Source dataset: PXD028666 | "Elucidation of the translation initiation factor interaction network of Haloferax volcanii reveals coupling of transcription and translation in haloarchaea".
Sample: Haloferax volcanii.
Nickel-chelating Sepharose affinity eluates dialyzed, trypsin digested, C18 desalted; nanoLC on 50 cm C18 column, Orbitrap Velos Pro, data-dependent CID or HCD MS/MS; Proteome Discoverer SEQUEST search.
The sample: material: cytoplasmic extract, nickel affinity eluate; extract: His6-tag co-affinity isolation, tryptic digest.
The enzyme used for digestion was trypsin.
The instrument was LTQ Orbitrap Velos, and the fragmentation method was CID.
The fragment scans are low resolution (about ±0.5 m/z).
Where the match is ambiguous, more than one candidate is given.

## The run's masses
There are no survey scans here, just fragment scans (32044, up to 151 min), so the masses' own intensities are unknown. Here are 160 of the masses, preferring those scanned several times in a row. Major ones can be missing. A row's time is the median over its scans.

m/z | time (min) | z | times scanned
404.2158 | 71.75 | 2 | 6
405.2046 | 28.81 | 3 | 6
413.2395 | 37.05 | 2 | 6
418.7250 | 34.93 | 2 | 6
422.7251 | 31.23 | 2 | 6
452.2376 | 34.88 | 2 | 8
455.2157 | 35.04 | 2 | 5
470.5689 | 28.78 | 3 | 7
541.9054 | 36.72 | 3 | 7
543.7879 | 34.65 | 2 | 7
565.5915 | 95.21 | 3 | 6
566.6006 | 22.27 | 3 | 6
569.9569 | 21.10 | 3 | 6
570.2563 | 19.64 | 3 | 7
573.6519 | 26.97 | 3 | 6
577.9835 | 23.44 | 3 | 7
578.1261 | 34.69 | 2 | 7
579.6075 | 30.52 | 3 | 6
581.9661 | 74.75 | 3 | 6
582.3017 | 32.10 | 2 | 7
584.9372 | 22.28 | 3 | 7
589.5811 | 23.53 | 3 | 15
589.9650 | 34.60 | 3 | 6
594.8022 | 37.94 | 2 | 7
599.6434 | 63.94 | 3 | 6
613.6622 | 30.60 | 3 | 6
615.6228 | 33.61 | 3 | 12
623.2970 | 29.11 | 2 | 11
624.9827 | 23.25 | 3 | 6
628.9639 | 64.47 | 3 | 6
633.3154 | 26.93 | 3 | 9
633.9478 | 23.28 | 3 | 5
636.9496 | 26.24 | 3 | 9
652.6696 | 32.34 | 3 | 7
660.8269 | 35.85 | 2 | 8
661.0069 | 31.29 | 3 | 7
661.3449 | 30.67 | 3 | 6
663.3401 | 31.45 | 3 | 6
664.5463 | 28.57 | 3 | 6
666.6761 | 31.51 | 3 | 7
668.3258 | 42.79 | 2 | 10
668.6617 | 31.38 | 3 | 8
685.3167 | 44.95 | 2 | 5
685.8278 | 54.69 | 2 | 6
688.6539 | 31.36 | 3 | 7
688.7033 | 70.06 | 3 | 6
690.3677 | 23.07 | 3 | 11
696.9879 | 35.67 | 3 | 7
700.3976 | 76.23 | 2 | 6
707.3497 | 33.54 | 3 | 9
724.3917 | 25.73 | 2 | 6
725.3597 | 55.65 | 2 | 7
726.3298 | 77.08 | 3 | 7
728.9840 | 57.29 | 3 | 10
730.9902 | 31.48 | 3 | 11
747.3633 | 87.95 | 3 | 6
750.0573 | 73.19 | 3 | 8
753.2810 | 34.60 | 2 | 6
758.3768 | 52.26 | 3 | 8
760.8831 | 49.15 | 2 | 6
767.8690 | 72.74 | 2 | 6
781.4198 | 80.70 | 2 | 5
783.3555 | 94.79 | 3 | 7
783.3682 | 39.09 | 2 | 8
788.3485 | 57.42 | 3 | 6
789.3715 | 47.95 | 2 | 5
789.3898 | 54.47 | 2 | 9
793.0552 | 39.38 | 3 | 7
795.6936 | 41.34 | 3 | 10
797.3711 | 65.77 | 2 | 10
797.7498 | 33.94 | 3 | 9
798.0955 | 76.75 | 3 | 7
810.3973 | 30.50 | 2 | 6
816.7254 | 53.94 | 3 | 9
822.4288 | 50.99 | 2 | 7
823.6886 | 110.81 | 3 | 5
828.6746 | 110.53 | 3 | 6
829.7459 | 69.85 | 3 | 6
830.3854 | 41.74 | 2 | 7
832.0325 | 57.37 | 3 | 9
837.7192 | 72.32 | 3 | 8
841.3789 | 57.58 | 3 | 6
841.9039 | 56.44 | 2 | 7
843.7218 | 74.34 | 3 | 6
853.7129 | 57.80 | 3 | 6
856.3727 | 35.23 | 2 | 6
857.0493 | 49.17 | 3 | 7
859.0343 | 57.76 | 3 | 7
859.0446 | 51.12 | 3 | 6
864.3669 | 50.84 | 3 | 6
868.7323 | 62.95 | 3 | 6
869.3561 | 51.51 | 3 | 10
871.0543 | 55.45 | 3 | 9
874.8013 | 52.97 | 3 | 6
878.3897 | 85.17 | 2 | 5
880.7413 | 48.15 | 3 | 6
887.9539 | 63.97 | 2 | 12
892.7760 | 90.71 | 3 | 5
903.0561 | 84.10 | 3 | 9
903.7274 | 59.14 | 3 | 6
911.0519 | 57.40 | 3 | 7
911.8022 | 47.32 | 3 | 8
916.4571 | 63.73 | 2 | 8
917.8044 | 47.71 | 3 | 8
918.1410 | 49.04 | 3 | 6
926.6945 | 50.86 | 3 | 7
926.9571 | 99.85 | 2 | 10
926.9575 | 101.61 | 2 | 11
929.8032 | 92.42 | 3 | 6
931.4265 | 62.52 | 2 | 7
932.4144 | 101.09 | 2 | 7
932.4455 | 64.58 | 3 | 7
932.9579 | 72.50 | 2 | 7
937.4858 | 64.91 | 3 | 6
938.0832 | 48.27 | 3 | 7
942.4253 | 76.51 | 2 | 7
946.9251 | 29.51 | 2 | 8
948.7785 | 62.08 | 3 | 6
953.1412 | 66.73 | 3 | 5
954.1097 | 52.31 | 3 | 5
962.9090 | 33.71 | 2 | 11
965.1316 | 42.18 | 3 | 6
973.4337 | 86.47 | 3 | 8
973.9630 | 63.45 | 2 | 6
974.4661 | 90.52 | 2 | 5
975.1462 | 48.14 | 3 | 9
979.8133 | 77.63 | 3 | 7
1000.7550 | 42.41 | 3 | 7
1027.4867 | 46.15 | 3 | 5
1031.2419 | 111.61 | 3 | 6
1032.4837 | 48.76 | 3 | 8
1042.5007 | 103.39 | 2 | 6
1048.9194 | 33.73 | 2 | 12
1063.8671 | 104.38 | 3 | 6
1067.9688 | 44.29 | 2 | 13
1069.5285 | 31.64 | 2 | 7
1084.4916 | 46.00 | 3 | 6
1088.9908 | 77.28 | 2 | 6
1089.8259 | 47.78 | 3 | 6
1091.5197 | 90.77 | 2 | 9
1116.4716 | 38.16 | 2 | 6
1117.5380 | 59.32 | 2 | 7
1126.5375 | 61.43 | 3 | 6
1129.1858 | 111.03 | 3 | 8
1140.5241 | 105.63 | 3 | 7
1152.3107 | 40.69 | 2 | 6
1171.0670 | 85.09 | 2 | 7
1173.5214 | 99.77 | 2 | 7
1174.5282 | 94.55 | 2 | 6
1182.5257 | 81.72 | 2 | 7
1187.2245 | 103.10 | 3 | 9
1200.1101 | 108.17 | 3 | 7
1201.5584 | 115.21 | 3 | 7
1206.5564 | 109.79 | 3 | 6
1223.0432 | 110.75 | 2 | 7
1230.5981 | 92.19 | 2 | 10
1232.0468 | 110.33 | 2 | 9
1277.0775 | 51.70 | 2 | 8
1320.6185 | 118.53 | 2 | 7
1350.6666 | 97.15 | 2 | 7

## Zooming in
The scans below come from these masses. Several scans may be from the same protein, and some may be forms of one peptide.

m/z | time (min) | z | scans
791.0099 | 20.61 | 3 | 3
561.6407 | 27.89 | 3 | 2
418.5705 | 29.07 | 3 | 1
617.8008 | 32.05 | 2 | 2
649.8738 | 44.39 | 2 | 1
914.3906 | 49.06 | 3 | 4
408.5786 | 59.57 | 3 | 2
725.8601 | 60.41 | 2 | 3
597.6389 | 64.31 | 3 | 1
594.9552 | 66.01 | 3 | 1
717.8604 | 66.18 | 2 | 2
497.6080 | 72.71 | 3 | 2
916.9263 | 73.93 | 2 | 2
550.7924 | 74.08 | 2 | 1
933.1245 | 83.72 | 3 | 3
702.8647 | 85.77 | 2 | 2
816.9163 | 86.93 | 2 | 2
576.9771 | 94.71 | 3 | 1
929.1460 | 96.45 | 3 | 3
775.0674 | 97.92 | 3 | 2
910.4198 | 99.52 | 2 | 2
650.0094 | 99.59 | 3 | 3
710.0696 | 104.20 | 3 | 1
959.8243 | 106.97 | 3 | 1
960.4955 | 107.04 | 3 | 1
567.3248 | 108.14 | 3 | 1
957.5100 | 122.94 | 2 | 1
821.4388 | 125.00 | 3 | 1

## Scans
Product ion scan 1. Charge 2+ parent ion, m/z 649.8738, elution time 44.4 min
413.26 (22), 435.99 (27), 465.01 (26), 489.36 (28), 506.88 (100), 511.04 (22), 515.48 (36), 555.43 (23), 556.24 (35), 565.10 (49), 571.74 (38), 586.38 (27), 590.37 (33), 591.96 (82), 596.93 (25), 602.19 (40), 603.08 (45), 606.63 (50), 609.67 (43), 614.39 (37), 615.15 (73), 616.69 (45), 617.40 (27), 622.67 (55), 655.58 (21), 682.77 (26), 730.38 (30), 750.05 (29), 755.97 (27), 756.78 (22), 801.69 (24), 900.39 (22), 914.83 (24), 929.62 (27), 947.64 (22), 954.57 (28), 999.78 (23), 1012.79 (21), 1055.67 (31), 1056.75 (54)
Peaks accounted for: 515.48 y5 | 602.19 y6 | 465.01 y9^2 | 565.10 y11^2 | 614.39 y12^2 | 1055.67 b11
Plausible peptides:
1) AVAEAVRSTLGPK (prob. 60%)
Source protein: Thermosome subunit 2 (cct2, O30560), if the peptide is right

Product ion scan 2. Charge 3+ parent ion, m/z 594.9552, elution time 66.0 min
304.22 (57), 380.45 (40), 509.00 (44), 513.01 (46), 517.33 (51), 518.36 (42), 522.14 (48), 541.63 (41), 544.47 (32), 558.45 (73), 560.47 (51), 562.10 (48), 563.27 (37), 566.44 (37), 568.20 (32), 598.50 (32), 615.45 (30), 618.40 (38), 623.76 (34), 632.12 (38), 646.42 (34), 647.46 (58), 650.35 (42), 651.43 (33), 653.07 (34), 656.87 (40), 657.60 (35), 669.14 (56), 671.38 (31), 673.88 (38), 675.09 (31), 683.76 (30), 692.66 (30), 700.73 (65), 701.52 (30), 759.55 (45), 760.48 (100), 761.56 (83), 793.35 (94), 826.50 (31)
Peaks accounted for: 759.55 y6 | 656.87 y11^2 | 700.73 y12^2 | 826.50 y14^2 | 568.20 b5 | 513.01 b9^2 or y13^3
Plausible peptides:
1) MDHSPVLEDPIDMKR (prob. 70%)
Source protein: Ribonuclease J (rnj, A0A6C0UW94), if the peptide is right

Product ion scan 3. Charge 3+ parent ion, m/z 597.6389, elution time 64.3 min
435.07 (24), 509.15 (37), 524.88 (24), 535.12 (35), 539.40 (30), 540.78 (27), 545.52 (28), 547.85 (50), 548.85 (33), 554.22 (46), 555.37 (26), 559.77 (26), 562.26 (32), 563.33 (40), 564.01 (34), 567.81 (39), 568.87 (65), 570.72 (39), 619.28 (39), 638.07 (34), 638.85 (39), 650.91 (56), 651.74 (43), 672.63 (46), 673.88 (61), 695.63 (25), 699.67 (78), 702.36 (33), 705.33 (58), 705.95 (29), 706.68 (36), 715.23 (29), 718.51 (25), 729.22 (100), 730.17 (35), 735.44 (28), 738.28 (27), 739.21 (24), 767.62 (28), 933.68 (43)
Peaks accounted for: nothing assigned
Plausible peptides: none found

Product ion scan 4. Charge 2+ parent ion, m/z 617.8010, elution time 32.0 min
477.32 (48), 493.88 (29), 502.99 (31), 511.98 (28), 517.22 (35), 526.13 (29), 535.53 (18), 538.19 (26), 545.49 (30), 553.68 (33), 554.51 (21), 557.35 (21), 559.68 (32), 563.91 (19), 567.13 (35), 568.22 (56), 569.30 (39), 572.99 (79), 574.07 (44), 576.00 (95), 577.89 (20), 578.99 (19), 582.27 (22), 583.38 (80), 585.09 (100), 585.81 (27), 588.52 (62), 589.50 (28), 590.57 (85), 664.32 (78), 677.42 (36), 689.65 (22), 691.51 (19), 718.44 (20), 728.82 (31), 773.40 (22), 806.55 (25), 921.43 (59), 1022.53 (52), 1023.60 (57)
Peaks accounted for: 477.32 y5 | 691.51 y7 | 806.55 y8 | 921.43 y9 | 1022.53 y10 | 511.98 y10^2 | 568.22 y11^2 | 526.13 b5-18
Plausible peptides:
1) VLTDDDVSSGAR (prob. 99%)
Source protein: Uncharacterized protein (FQA18_06575, A0A6C0URF7)

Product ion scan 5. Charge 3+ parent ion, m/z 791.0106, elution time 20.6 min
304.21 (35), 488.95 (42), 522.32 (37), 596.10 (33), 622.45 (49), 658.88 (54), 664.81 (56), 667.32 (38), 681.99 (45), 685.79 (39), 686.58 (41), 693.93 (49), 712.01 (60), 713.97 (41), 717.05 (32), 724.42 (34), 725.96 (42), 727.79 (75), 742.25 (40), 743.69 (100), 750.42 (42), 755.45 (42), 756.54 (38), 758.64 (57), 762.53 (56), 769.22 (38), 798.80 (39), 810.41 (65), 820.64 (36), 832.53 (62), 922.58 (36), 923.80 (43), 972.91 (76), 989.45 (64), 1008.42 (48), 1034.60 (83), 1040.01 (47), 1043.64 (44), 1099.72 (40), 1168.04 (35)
Peaks accounted for: nothing assigned
Plausible peptides: no reliable match

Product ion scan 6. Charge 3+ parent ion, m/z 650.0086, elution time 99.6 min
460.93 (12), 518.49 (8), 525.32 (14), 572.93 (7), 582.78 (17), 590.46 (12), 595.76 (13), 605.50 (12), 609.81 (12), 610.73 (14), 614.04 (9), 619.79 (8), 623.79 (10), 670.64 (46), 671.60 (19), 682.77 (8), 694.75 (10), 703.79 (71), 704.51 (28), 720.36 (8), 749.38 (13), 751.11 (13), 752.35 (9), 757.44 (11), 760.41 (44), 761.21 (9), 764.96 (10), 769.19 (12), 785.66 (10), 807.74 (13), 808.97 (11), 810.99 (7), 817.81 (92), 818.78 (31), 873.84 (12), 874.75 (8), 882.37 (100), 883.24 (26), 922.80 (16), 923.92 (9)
Peaks accounted for: 670.64 y6 | 460.93 y8^2 | 518.49 y9^2 | 703.79 y12^2 | 760.41 y13^2 | 817.81 y14^2 | 882.37 y15^2 | 525.32 b5-18 | 671.60 y6 13C
Plausible peptides:
1) NAEDLLEQDIHPTAIIR (prob. 99%)
Source protein: Thermosome subunit 2 (cct2, O30560)

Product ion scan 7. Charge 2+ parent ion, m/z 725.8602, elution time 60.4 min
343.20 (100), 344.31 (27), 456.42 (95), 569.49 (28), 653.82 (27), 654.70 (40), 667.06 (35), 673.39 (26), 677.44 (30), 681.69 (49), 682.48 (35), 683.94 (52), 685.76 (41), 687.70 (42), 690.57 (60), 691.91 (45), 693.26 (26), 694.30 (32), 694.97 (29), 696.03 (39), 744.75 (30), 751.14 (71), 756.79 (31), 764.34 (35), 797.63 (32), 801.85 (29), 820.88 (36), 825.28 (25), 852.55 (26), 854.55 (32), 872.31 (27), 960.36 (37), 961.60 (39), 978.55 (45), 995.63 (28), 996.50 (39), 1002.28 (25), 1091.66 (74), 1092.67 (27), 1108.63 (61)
Peaks accounted for: 343.20 y3 | 456.42 y4 | 569.49 y5 | 797.63 y7 | 960.36 y8 | 995.63 b9 | 1108.63 b10
Plausible peptides:
1) M[+15.9949]TGNAYNNILPAR (prob. 90%)
Source protein: Vitamin B12-dependent ribonucleotide reductase (JK351_13515, A0A8T5CFG5)

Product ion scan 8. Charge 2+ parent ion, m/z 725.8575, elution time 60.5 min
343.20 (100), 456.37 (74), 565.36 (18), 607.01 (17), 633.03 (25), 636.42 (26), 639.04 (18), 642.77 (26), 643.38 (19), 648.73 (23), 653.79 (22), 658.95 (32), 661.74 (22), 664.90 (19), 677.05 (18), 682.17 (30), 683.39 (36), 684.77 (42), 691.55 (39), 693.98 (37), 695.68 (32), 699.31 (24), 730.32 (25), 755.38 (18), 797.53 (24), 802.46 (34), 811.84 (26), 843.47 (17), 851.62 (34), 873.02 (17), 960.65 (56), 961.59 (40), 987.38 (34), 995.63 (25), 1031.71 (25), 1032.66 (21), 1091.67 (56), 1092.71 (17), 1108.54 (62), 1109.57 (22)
Same precursor as scan 7 and at about the same time. Recurring here: scan 7's b9, b10, y3, y4, y7 and y8.
Peaks accounted for: 343.20 y3 | 456.37 y4 | 683.39 y6 | 797.53 y7 | 960.65 y8 | 1031.71 y9 | 995.63 b9 | 1108.54 b10 | 636.42 b6-18 | 961.59 y8 13C | 1032.66 y9 13C | 1109.57 b10 13C
Plausible peptides:
1) M[+15.9949]TGNAYNNILPAR (prob. 99%)
Source protein: Vitamin B12-dependent ribonucleotide reductase (JK351_13515, A0A8T5CFG5)

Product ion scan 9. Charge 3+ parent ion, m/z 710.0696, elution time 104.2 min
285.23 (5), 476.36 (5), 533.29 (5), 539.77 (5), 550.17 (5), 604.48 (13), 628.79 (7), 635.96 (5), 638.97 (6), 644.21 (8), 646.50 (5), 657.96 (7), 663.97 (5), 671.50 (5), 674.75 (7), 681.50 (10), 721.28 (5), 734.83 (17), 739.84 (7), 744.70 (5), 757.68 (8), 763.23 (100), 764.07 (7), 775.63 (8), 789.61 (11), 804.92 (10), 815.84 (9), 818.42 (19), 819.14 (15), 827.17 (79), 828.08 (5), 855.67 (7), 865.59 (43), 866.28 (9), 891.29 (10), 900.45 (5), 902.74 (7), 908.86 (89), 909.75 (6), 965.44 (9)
Peaks accounted for: 734.83 y13^2 | 763.23 y14^2 | 827.17 y15^2 | 908.86 y16^2 | 965.44 y17^2 | 476.36 b5 | 604.48 b6 | 818.42 y15-17^2 or y15-18^2
Plausible peptides:
1) AGALYQGPITNLVVTDRLAR (prob. 90%)
Source protein: ABC transporter substrate-binding protein (FQA18_00880, A0A6C0URQ2)

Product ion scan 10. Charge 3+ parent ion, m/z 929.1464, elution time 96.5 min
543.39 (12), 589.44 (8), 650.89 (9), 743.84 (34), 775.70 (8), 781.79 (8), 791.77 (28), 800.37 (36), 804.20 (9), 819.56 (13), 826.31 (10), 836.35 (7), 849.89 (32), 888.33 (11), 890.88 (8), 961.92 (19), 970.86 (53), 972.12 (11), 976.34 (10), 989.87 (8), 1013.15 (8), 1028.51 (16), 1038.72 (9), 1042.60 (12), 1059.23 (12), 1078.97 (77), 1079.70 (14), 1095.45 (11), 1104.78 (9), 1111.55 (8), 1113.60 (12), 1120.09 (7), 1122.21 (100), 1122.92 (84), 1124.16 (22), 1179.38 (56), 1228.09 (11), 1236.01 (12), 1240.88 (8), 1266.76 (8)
Peaks accounted for: 589.44 y5 | 743.84 y13^2 | 800.37 y14^2 | 849.89 y15^2 | 970.86 y17^2 | 1028.51 y18^2 | 1078.97 y19^2 | 1122.21 y20^2 | 1236.01 y22^2 | 543.39 b5 | 650.89 b12^2 | 890.88 b16^2
Plausible peptides:
1) [+42.0106]-SDANLSTDELVLPVKRTEGETLEAR (prob. 90%)
Source protein: Vitamin B12-dependent ribonucleotide reductase (JK351_13515, A0A8T5CFG5)

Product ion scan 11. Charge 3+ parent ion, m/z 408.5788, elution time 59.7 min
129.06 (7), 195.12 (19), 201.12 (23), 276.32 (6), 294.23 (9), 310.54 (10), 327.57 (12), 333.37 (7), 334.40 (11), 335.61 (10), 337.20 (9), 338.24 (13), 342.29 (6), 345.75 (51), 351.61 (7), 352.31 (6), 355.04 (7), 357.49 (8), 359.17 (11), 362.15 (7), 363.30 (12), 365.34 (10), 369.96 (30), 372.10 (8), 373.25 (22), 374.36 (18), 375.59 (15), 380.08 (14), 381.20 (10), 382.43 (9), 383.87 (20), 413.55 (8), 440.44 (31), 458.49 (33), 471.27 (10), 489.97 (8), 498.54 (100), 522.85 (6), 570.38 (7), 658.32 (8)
Peaks accounted for: 458.49 y4 | 327.57 y6^2 | 498.54 y9^2 | 570.38 b5 | 334.40 b6^2 | 383.87 b7^2 | 440.44 b8^2 | 201.12 a2
Plausible peptides:
1) DIGRQPVLLGR (prob. 98%)
Source protein: Ribonuclease J (rnj, A0A6C0UW94)

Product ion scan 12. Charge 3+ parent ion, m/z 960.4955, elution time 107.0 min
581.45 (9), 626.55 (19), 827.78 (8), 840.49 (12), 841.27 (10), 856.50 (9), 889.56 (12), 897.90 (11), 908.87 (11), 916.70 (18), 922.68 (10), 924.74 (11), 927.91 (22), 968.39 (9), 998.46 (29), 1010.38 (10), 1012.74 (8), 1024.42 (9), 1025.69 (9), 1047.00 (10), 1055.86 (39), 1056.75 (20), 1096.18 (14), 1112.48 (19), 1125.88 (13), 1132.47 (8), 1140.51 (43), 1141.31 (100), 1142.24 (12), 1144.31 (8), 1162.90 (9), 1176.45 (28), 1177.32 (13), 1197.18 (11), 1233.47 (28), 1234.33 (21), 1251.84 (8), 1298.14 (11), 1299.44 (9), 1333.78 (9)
Peaks accounted for: 1251.84 y11 | 626.55 y11^2 | 897.90 y16^2 | 998.46 y18^2 | 1055.86 y19^2 | 1112.48 y20^2 | 1140.51 y21^2 | 1176.45 y22^2 | 1298.14 y24^2 | 840.49 y7 or y15^2
Plausible peptides:
1) VLAENAGLDSIDTLVDLRAAHEDGQVR at M+2 (prob. 50%)
2) VLAEN[+0.9840]AGLDSIDTLVDLRAAHEDGQVR at M+1 (prob. 25%)
3) VLAENAGLDSIDTLVDLRAAHEDGQ[+0.9840]VR at M+1 (prob. 15%)
Source protein: Thermosome subunit 2 (cct2, O30560)

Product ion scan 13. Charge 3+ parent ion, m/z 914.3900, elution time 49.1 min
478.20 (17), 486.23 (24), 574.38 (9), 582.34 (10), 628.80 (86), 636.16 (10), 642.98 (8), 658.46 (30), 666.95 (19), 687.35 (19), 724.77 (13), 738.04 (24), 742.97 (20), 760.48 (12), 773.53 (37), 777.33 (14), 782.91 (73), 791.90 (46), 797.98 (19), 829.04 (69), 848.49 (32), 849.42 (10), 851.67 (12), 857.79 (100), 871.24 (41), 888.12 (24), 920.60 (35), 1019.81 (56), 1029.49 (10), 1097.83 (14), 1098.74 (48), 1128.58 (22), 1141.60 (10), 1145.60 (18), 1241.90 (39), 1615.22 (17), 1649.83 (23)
Peaks accounted for: nothing assigned
Plausible peptides: not identified

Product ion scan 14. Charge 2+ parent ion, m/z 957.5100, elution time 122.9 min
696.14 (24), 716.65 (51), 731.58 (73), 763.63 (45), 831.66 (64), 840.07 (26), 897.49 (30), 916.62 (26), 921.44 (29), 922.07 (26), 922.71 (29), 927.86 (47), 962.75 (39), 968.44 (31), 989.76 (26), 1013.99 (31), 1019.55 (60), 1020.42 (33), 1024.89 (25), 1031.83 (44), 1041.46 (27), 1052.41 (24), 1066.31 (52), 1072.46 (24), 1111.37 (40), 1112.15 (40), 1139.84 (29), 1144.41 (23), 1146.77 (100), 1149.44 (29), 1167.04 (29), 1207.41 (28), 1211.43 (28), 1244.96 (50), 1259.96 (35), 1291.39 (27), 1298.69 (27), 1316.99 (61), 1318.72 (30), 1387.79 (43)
Peaks accounted for: 716.65 y6 | 831.66 y7 | 1031.83 y9 | 1146.77 y10 | 1259.96 y11 | 1316.99 y12 | 1387.79 y13
Plausible peptides:
1) VLAENAGLDSIDTLVDLR (prob. 90%)
Source protein: Thermosome subunit 2 (cct2, O30560)

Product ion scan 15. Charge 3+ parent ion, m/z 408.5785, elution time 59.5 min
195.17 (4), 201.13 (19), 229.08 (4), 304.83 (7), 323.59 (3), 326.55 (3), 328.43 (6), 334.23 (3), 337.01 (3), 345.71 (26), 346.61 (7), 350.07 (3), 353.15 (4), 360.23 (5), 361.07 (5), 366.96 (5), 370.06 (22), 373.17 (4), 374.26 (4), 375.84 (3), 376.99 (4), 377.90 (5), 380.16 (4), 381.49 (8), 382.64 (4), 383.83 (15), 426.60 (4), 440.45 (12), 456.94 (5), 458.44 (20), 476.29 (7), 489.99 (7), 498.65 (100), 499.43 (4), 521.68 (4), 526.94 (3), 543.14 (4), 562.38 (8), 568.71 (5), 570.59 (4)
The same precursor as scan 11 and at about the same time. Recurring here: scan 11's b7^2, y4 and y9^2.
Peaks accounted for: 458.44 y4 | 498.65 y9^2 | 383.83 b7^2 | 201.13 a2 | 440.45 b8^2 or y4-18
Plausible peptides:
1) DIGRQPVLLGR (prob. 98%)
Source protein: Ribonuclease J (rnj, A0A6C0UW94)

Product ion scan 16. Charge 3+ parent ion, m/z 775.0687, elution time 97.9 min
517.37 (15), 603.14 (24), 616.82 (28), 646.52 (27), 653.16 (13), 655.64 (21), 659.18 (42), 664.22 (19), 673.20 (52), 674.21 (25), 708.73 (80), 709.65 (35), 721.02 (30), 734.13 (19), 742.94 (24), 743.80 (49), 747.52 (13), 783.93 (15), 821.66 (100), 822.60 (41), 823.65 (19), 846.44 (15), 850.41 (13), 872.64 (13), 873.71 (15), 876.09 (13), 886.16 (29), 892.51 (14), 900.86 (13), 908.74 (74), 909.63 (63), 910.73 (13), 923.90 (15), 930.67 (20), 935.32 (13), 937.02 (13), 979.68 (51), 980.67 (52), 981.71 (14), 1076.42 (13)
Peaks accounted for: 821.66 y7 | 908.74 y8 | 979.68 y9 | 872.64 b8 | 673.20 b14^2 | 708.73 b15^2 | 747.52 y6-17 | 664.22 b14-18^2 | 822.60 y7 13C
Plausible peptides:
1) LRPYGDAVGSTGGIASGPITFMR (prob. 60%)
Source protein: Vitamin B12-dependent ribonucleotide reductase (JK351_13515, A0A8T5CFG5), if the peptide is right

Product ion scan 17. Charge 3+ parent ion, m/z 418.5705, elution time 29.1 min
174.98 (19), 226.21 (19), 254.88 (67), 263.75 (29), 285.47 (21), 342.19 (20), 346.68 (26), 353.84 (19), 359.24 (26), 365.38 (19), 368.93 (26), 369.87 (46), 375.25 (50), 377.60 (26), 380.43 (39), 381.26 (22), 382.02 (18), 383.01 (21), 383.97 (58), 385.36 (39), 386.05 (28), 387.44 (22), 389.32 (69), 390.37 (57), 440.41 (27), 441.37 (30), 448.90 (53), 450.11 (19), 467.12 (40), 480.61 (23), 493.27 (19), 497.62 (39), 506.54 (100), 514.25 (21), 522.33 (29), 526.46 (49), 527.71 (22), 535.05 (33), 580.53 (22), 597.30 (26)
Peaks accounted for: 174.98 y1 | 389.32 y3 | 526.46 y4 | 597.30 y5 | 448.90 y8^2 | 506.54 y9^2 | 226.21 b2-17 | 263.75 y4^2 or b5-18^2
Plausible peptides:
1) NKDVSLAHTLR (prob. 99%)
Source protein: Vitamin B12-dependent ribonucleotide reductase (JK351_13515, A0A8T5CFG5)

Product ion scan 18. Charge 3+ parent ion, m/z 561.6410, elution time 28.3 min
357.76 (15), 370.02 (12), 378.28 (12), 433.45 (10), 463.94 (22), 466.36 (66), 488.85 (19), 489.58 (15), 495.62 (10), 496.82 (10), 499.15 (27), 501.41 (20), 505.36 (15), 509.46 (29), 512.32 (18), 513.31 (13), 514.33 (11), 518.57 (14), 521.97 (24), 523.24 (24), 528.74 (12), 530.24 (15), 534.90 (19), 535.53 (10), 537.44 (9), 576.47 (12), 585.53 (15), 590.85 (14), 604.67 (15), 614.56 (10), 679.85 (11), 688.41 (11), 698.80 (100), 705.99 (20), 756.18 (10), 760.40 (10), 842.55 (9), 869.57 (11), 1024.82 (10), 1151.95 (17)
Peaks accounted for: nothing assigned
Plausible peptides: unidentified

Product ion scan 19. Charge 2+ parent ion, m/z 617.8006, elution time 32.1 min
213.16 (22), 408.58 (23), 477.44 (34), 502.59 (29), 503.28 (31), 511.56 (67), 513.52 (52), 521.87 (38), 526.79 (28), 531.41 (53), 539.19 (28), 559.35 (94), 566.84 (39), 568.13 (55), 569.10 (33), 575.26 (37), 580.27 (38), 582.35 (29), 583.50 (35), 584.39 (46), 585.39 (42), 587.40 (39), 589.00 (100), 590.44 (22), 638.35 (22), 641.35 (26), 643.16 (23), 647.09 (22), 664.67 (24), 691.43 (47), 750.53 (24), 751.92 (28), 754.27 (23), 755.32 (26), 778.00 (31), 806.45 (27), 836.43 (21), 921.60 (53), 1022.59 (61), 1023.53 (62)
Same precursor as scan 4 and at about the same time. Shared peaks include that scan's y5, y7, y8, y9 and y10.
Peaks accounted for: 477.44 y5 | 691.43 y7 | 806.45 y8 | 921.60 y9 | 1022.59 y10 | 213.16 b2 | 641.35 b6-18
Plausible peptides:
1) VLTDDDVSSGAR (prob. 99%)
Source protein: Uncharacterized protein (FQA18_06575, A0A6C0URF7)

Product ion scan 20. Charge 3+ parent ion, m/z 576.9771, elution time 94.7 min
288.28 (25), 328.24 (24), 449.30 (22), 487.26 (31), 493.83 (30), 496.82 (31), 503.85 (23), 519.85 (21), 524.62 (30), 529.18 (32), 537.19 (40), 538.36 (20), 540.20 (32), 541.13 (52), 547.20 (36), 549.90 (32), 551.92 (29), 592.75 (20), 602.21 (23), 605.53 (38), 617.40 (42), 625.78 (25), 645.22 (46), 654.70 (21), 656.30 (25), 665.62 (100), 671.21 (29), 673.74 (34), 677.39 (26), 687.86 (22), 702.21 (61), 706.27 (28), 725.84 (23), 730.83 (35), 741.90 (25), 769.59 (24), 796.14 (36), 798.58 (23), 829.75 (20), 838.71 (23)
Peaks accounted for: nothing assigned
Plausible peptides: no peptide assigned

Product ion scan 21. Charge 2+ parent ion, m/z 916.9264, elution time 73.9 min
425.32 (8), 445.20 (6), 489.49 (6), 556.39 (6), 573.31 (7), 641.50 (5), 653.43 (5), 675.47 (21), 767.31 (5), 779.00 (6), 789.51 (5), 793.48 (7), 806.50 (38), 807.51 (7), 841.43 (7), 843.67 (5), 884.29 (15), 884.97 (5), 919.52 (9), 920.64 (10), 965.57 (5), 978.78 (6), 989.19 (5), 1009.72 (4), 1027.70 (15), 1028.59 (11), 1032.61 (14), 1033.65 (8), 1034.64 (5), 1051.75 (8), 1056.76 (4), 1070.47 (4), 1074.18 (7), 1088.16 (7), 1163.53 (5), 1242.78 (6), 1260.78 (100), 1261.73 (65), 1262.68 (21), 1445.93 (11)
Peaks accounted for: 489.49 y4 | 675.47 y6 | 806.50 y7 | 919.52 y8 | 1032.61 y9 | 1260.78 y11 | 1445.93 y13 | 445.20 b4 | 573.31 b5 | 1027.70 b9 | 789.51 y7-17 | 1242.78 y11-18 | 556.39 b5-17 | 653.43 b6-17 | 1009.72 b9-18 | 807.51 y7 13C | 1028.59 b9 13C | 1033.65 y9 13C | 1261.73 y11 13C
Plausible peptides:
1) MQQGQPMIIMGEDAQR (prob. 99%)
Source protein: Thermosome subunit 2 (cct2, O30560)

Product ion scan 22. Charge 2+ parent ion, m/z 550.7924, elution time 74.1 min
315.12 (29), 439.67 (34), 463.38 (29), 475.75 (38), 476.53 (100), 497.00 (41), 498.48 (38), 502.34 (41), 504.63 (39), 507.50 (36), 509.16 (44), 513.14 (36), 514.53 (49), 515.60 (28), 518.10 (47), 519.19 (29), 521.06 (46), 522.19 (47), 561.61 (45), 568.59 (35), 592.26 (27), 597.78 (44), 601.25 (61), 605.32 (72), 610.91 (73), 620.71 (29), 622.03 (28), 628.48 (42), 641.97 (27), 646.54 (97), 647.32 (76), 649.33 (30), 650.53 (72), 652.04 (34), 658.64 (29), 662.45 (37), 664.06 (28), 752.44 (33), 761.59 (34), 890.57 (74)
Peaks accounted for: 476.53 y4 | 662.45 y6 | 761.59 y7 | 890.57 y8 | 568.59 b5
Plausible peptides:
1) PIEVEGLGMR (prob. 85%)
Source protein: DUF7122 domain-containing protein (JK351_09495, A0A8T5CBT9)

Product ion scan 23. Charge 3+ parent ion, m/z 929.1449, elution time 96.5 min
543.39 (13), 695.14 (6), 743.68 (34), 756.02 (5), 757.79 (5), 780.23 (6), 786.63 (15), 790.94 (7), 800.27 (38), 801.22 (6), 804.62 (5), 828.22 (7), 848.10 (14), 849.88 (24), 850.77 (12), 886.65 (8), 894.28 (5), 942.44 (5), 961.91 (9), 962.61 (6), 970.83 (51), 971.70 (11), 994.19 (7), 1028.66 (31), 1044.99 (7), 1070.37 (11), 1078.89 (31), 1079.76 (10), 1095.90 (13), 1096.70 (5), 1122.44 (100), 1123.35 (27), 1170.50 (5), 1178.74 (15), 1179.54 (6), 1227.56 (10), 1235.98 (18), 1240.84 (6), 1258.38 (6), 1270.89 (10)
The same precursor as scan 10 and at about the same time. Recurring here: scan 10's b5, y13^2, y14^2, y15^2, y17^2, y19^2, y20^2 and y22^2.
Peaks accounted for: 695.14 y12^2 | 743.68 y13^2 | 800.27 y14^2 | 849.88 y15^2 | 970.83 y17^2 | 1078.89 y19^2 | 1122.44 y20^2 | 1178.74 y21^2 | 1235.98 y22^2 | 848.10 y23^3 | 543.39 b5 | 1270.89 b23^2 | 790.94 y14-18^2 | 828.22 b8-18 | 1170.50 b11-17
Plausible peptides:
1) [+42.0106]-SDANLSTDELVLPVKRTEGETLEAR (prob. 90%)
Source protein: Vitamin B12-dependent ribonucleotide reductase (JK351_13515, A0A8T5CFG5)

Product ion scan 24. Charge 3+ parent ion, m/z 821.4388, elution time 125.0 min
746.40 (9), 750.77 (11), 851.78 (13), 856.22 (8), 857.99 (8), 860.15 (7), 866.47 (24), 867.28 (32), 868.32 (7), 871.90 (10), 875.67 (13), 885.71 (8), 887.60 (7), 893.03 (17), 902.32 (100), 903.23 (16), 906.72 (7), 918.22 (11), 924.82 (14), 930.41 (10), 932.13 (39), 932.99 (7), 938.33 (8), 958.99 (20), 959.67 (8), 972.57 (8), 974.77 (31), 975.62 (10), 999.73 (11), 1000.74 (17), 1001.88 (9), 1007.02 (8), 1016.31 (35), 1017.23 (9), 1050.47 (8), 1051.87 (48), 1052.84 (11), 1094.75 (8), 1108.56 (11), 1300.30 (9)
Peaks accounted for: nothing assigned
Plausible peptides: not identified

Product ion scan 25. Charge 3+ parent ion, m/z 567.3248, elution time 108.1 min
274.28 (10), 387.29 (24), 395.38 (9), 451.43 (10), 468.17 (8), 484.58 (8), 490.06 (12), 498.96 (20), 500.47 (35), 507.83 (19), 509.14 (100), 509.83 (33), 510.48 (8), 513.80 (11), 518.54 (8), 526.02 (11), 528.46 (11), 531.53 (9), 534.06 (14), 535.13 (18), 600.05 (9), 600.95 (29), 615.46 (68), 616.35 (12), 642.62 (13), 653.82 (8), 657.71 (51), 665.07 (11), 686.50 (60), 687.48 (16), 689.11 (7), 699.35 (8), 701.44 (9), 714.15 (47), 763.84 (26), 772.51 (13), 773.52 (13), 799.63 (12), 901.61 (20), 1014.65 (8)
Peaks accounted for: 274.28 y2 | 387.29 y3 | 500.47 y4 | 615.46 y5 | 686.50 y6 | 799.63 y7 | 642.62 y11^2 | 699.35 y12^2 | 901.61 b8 | 451.43 b8^2 | 1014.65 b9 | 507.83 b9^2 | 600.95 b11^2 | 657.71 b12^2 | 714.15 b13^2 | 498.96 b9-18^2 | 763.84 y13^2 or b14^2 | 616.35 y5 13C | 687.48 y6 13C
Plausible peptides:
1) SSELNKELLADLIVR (prob. 99%)
Source protein: Thermosome subunit 2 (cct2, O30560)

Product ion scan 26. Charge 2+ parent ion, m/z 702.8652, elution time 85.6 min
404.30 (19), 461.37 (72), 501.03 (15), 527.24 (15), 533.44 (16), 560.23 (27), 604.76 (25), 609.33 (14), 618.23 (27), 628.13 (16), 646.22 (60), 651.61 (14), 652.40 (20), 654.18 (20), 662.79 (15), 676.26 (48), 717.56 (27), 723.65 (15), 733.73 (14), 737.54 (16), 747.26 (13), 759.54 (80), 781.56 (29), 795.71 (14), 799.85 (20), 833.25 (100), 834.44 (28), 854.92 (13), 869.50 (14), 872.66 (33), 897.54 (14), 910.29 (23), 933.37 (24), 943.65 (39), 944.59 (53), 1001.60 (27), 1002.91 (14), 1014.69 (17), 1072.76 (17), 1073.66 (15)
Peaks accounted for: 404.30 y4 | 461.37 y5 | 759.54 y8 | 872.66 y9 | 943.65 y10 | 1014.69 y11 | 533.44 b6 | 717.56 b8 | 944.59 b10 | 1001.60 b11 | 1072.76 b12
Plausible peptides:
1) GFDAAALAQVGASAR (prob. 99%)
Source protein: DUF5059 domain-containing protein (JK351_00600, A0A8T5CI10)

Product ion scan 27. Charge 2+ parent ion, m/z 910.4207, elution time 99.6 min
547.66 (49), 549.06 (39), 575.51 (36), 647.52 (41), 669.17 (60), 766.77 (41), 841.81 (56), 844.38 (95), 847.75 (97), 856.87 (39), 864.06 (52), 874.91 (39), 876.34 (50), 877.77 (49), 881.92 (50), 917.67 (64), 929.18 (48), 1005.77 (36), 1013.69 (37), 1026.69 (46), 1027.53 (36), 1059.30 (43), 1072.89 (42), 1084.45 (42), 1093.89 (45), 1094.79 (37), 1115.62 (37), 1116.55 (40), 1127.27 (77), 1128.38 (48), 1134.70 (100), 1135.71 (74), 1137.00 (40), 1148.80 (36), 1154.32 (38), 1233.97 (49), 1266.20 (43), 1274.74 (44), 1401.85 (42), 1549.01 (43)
Peaks accounted for: 647.52 y5 | 1005.77 y8 | 1134.70 y9 | 1233.97 y10 | 1401.85 b13 | 1549.01 b14 | 1135.71 y9 13C
Plausible peptides:
1) DADGDLVETQEDLFPR (prob. 90%)
Source protein: Vitamin B12-dependent ribonucleotide reductase (JK351_13515, A0A8T5CFG5)

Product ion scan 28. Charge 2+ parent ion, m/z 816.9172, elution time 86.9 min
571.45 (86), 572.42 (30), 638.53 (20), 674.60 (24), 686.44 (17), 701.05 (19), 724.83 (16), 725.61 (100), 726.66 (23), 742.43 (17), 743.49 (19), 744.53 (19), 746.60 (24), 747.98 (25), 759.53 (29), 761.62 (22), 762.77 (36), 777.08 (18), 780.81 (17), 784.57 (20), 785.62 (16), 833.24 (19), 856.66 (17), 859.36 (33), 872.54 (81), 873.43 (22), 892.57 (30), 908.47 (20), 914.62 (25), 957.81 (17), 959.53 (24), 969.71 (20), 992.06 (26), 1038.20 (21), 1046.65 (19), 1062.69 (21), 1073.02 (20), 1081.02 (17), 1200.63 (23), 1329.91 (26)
Peaks accounted for: 571.45 y5 | 686.44 y6 | 872.54 y8 | 1200.63 y11 | 674.60 y12^2 | 761.62 b7 | 1062.69 b10 | 1329.91 b13 | 784.57 y7-17 | 743.49 b7-18 | 744.53 b7-17 | 572.42 y5 13C | 873.43 y8 13C
Plausible peptides:
1) SVVFTNLADDPAVER (prob. 90%)
Source protein: A-type ATP synthase subunit B (atpB, Q48333)

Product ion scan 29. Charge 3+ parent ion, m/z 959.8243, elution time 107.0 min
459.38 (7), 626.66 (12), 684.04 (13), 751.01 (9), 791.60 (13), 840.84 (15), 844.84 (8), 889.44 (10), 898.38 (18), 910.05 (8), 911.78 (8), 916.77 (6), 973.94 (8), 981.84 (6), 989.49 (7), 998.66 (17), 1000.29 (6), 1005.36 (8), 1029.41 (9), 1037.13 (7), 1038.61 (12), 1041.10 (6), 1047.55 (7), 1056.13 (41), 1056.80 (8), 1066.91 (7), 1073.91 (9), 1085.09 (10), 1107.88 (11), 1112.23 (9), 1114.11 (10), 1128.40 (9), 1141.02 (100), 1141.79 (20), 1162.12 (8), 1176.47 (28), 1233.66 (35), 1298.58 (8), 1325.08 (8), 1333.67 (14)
Peaks accounted for: 459.38 y4 | 626.66 y11^2 | 684.04 y12^2 | 840.84 y15^2 | 898.38 y16^2 | 1112.23 y20^2 | 1141.02 y21^2 | 1176.47 y22^2
Plausible peptides:
1) VLAENAGLDSIDTLVDLRAAHEDGQVR (prob. 90%)
Source protein: Thermosome subunit 2 (cct2, O30560)

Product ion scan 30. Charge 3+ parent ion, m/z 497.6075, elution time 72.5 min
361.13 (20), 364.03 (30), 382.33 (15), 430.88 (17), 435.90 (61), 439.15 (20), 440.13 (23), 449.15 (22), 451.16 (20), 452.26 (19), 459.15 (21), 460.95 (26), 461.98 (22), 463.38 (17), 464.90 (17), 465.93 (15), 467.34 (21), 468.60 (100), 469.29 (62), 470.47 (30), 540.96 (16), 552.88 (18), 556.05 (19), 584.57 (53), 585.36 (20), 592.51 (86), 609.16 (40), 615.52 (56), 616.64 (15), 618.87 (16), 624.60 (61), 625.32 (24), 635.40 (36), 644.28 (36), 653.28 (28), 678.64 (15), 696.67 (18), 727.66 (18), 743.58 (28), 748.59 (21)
Peaks accounted for: 468.60 y4 | 615.52 y5 | 743.58 y6 | 584.57 y10^2 | 653.28 y11^2 | 435.90 y11^3 | 696.67 y12^2 | 635.40 b6 | 748.59 b7 | 439.15 b8^2 | 616.64 y5 13C
Plausible peptides:
1) VSHPDVIQFLHAK (prob. 90%)
Source protein: Vitamin B12-dependent ribonucleotide reductase (JK351_13515, A0A8T5CFG5)

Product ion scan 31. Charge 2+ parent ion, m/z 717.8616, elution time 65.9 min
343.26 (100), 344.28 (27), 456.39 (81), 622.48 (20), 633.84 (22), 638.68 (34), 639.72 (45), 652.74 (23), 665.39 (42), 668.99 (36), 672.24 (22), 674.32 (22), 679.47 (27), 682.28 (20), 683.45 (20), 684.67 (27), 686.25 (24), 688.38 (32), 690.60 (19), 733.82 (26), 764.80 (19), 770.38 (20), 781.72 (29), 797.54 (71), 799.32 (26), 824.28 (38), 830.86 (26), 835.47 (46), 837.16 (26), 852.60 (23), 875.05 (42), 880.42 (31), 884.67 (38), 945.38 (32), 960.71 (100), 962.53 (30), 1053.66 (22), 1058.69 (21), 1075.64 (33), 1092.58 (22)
Compared with scan 8, this peptide measures about 15.99 Da lighter. The peaks in common include that scan's y3, y4, y6, y7 and y8. Shifted by that mass: scan 8's b10 to 1092.58.
Peaks accounted for: 343.26 y3 | 456.39 y4 | 683.45 y6 | 797.54 y7 | 960.71 y8 | 1092.58 b10 | 962.53 b9-17
Plausible peptides:
1) MTGNAYNNILPAR (prob. 99%)
Source protein: Vitamin B12-dependent ribonucleotide reductase (JK351_13515, A0A8T5CFG5)

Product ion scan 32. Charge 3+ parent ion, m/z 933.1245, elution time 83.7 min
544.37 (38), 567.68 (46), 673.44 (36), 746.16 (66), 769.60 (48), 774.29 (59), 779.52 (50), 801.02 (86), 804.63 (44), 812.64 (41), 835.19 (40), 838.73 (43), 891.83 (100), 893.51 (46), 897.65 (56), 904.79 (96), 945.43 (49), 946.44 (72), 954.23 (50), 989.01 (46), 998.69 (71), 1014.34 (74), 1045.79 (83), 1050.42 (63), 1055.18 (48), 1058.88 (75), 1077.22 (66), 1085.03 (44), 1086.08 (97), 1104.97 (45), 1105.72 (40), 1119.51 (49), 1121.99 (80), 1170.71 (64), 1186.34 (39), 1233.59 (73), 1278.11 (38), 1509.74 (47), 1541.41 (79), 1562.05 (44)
Peaks accounted for: 804.63 y7 | 1233.59 y11 | 904.79 b17^2 | 954.23 b18^2
Plausible peptides:
1) QVTVEANDGSHVVDLENVSIETQTGR (prob. 90%)
Source protein: Thermosome subunit 2 (cct2, O30560)

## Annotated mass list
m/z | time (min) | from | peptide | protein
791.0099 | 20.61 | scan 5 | no label | -
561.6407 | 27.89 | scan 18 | no label | -
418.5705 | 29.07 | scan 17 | NKDVSLAHTLR | Vitamin B12-dependent ribonucleotide reductase (A0A8T5CFG5)
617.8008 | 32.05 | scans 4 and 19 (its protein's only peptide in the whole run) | VLTDDDVSSGAR | Uncharacterized protein (A0A6C0URF7) (rests on one peptide)
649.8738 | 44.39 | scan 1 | AVAEAVRSTLGPK (uncertain) | cct2, if the peptide is right
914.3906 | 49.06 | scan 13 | no label | -
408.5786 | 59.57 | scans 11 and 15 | DIGRQPVLLGR | rnj
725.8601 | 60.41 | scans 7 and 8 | M[+15.9949]TGNAYNNILPAR | Vitamin B12-dependent ribonucleotide reductase (A0A8T5CFG5)
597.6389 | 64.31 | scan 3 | no label | -
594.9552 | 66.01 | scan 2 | MDHSPVLEDPIDMKR (uncertain) | rnj, if the peptide is right
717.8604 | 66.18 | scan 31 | MTGNAYNNILPAR | Vitamin B12-dependent ribonucleotide reductase (A0A8T5CFG5)
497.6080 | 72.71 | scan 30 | VSHPDVIQFLHAK | Vitamin B12-dependent ribonucleotide reductase (A0A8T5CFG5)
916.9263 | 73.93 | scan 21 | MQQGQPMIIMGEDAQR | cct2
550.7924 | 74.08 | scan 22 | PIEVEGLGMR | DUF7122 domain-containing protein (A0A8T5CBT9)
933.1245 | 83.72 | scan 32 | QVTVEANDGSHVVDLENVSIETQTGR | cct2
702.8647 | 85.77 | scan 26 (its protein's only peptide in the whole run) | GFDAAALAQVGASAR | DUF5059 domain-containing protein (A0A8T5CI10) (rests on one peptide)
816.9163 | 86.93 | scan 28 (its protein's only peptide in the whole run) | SVVFTNLADDPAVER | atpB (rests on one peptide)
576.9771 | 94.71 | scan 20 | no label | -
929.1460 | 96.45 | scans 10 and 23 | [+42.0106]-SDANLSTDELVLPVKRTEGETLEAR | Vitamin B12-dependent ribonucleotide reductase (A0A8T5CFG5)
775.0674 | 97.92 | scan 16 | LRPYGDAVGSTGGIASGPITFMR (uncertain) | Vitamin B12-dependent ribonucleotide reductase (A0A8T5CFG5), if the peptide is right
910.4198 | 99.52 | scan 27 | DADGDLVETQEDLFPR | Vitamin B12-dependent ribonucleotide reductase (A0A8T5CFG5)
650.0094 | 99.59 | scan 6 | NAEDLLEQDIHPTAIIR | cct2
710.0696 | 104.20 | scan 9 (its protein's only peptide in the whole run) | AGALYQGPITNLVVTDRLAR | ABC transporter substrate-binding protein (A0A6C0URQ2) (rests on one peptide)
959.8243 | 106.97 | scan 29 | VLAENAGLDSIDTLVDLRAAHEDGQVR | cct2
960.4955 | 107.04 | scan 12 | VLAENAGLDSIDTLVDLRAAHEDGQVR at M+2 (uncertain) | cct2
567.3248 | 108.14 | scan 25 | SSELNKELLADLIVR | cct2
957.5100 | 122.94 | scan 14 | VLAENAGLDSIDTLVDLR | cct2
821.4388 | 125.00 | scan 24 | no label | -

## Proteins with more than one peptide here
- Scans 6, 12, 14, 21, 25, 29 and 32: 6 peptides of Thermosome subunit 2 (cct2, O30560). These scans cover residues 5-20, 112-128, 168-182, 186-211 and 451-477 of its 557 residues. Scan 1 may belong here too.
- Scans 7, 8, 10, 17, 23, 27, 30 and 31: 5 peptides of Vitamin B12-dependent ribonucleotide reductase (JK351_13515, A0A8T5CFG5). These scans cover residues 2-39, 44-59 and 261-284 of its 1033 residues. Scan 16 may belong here too.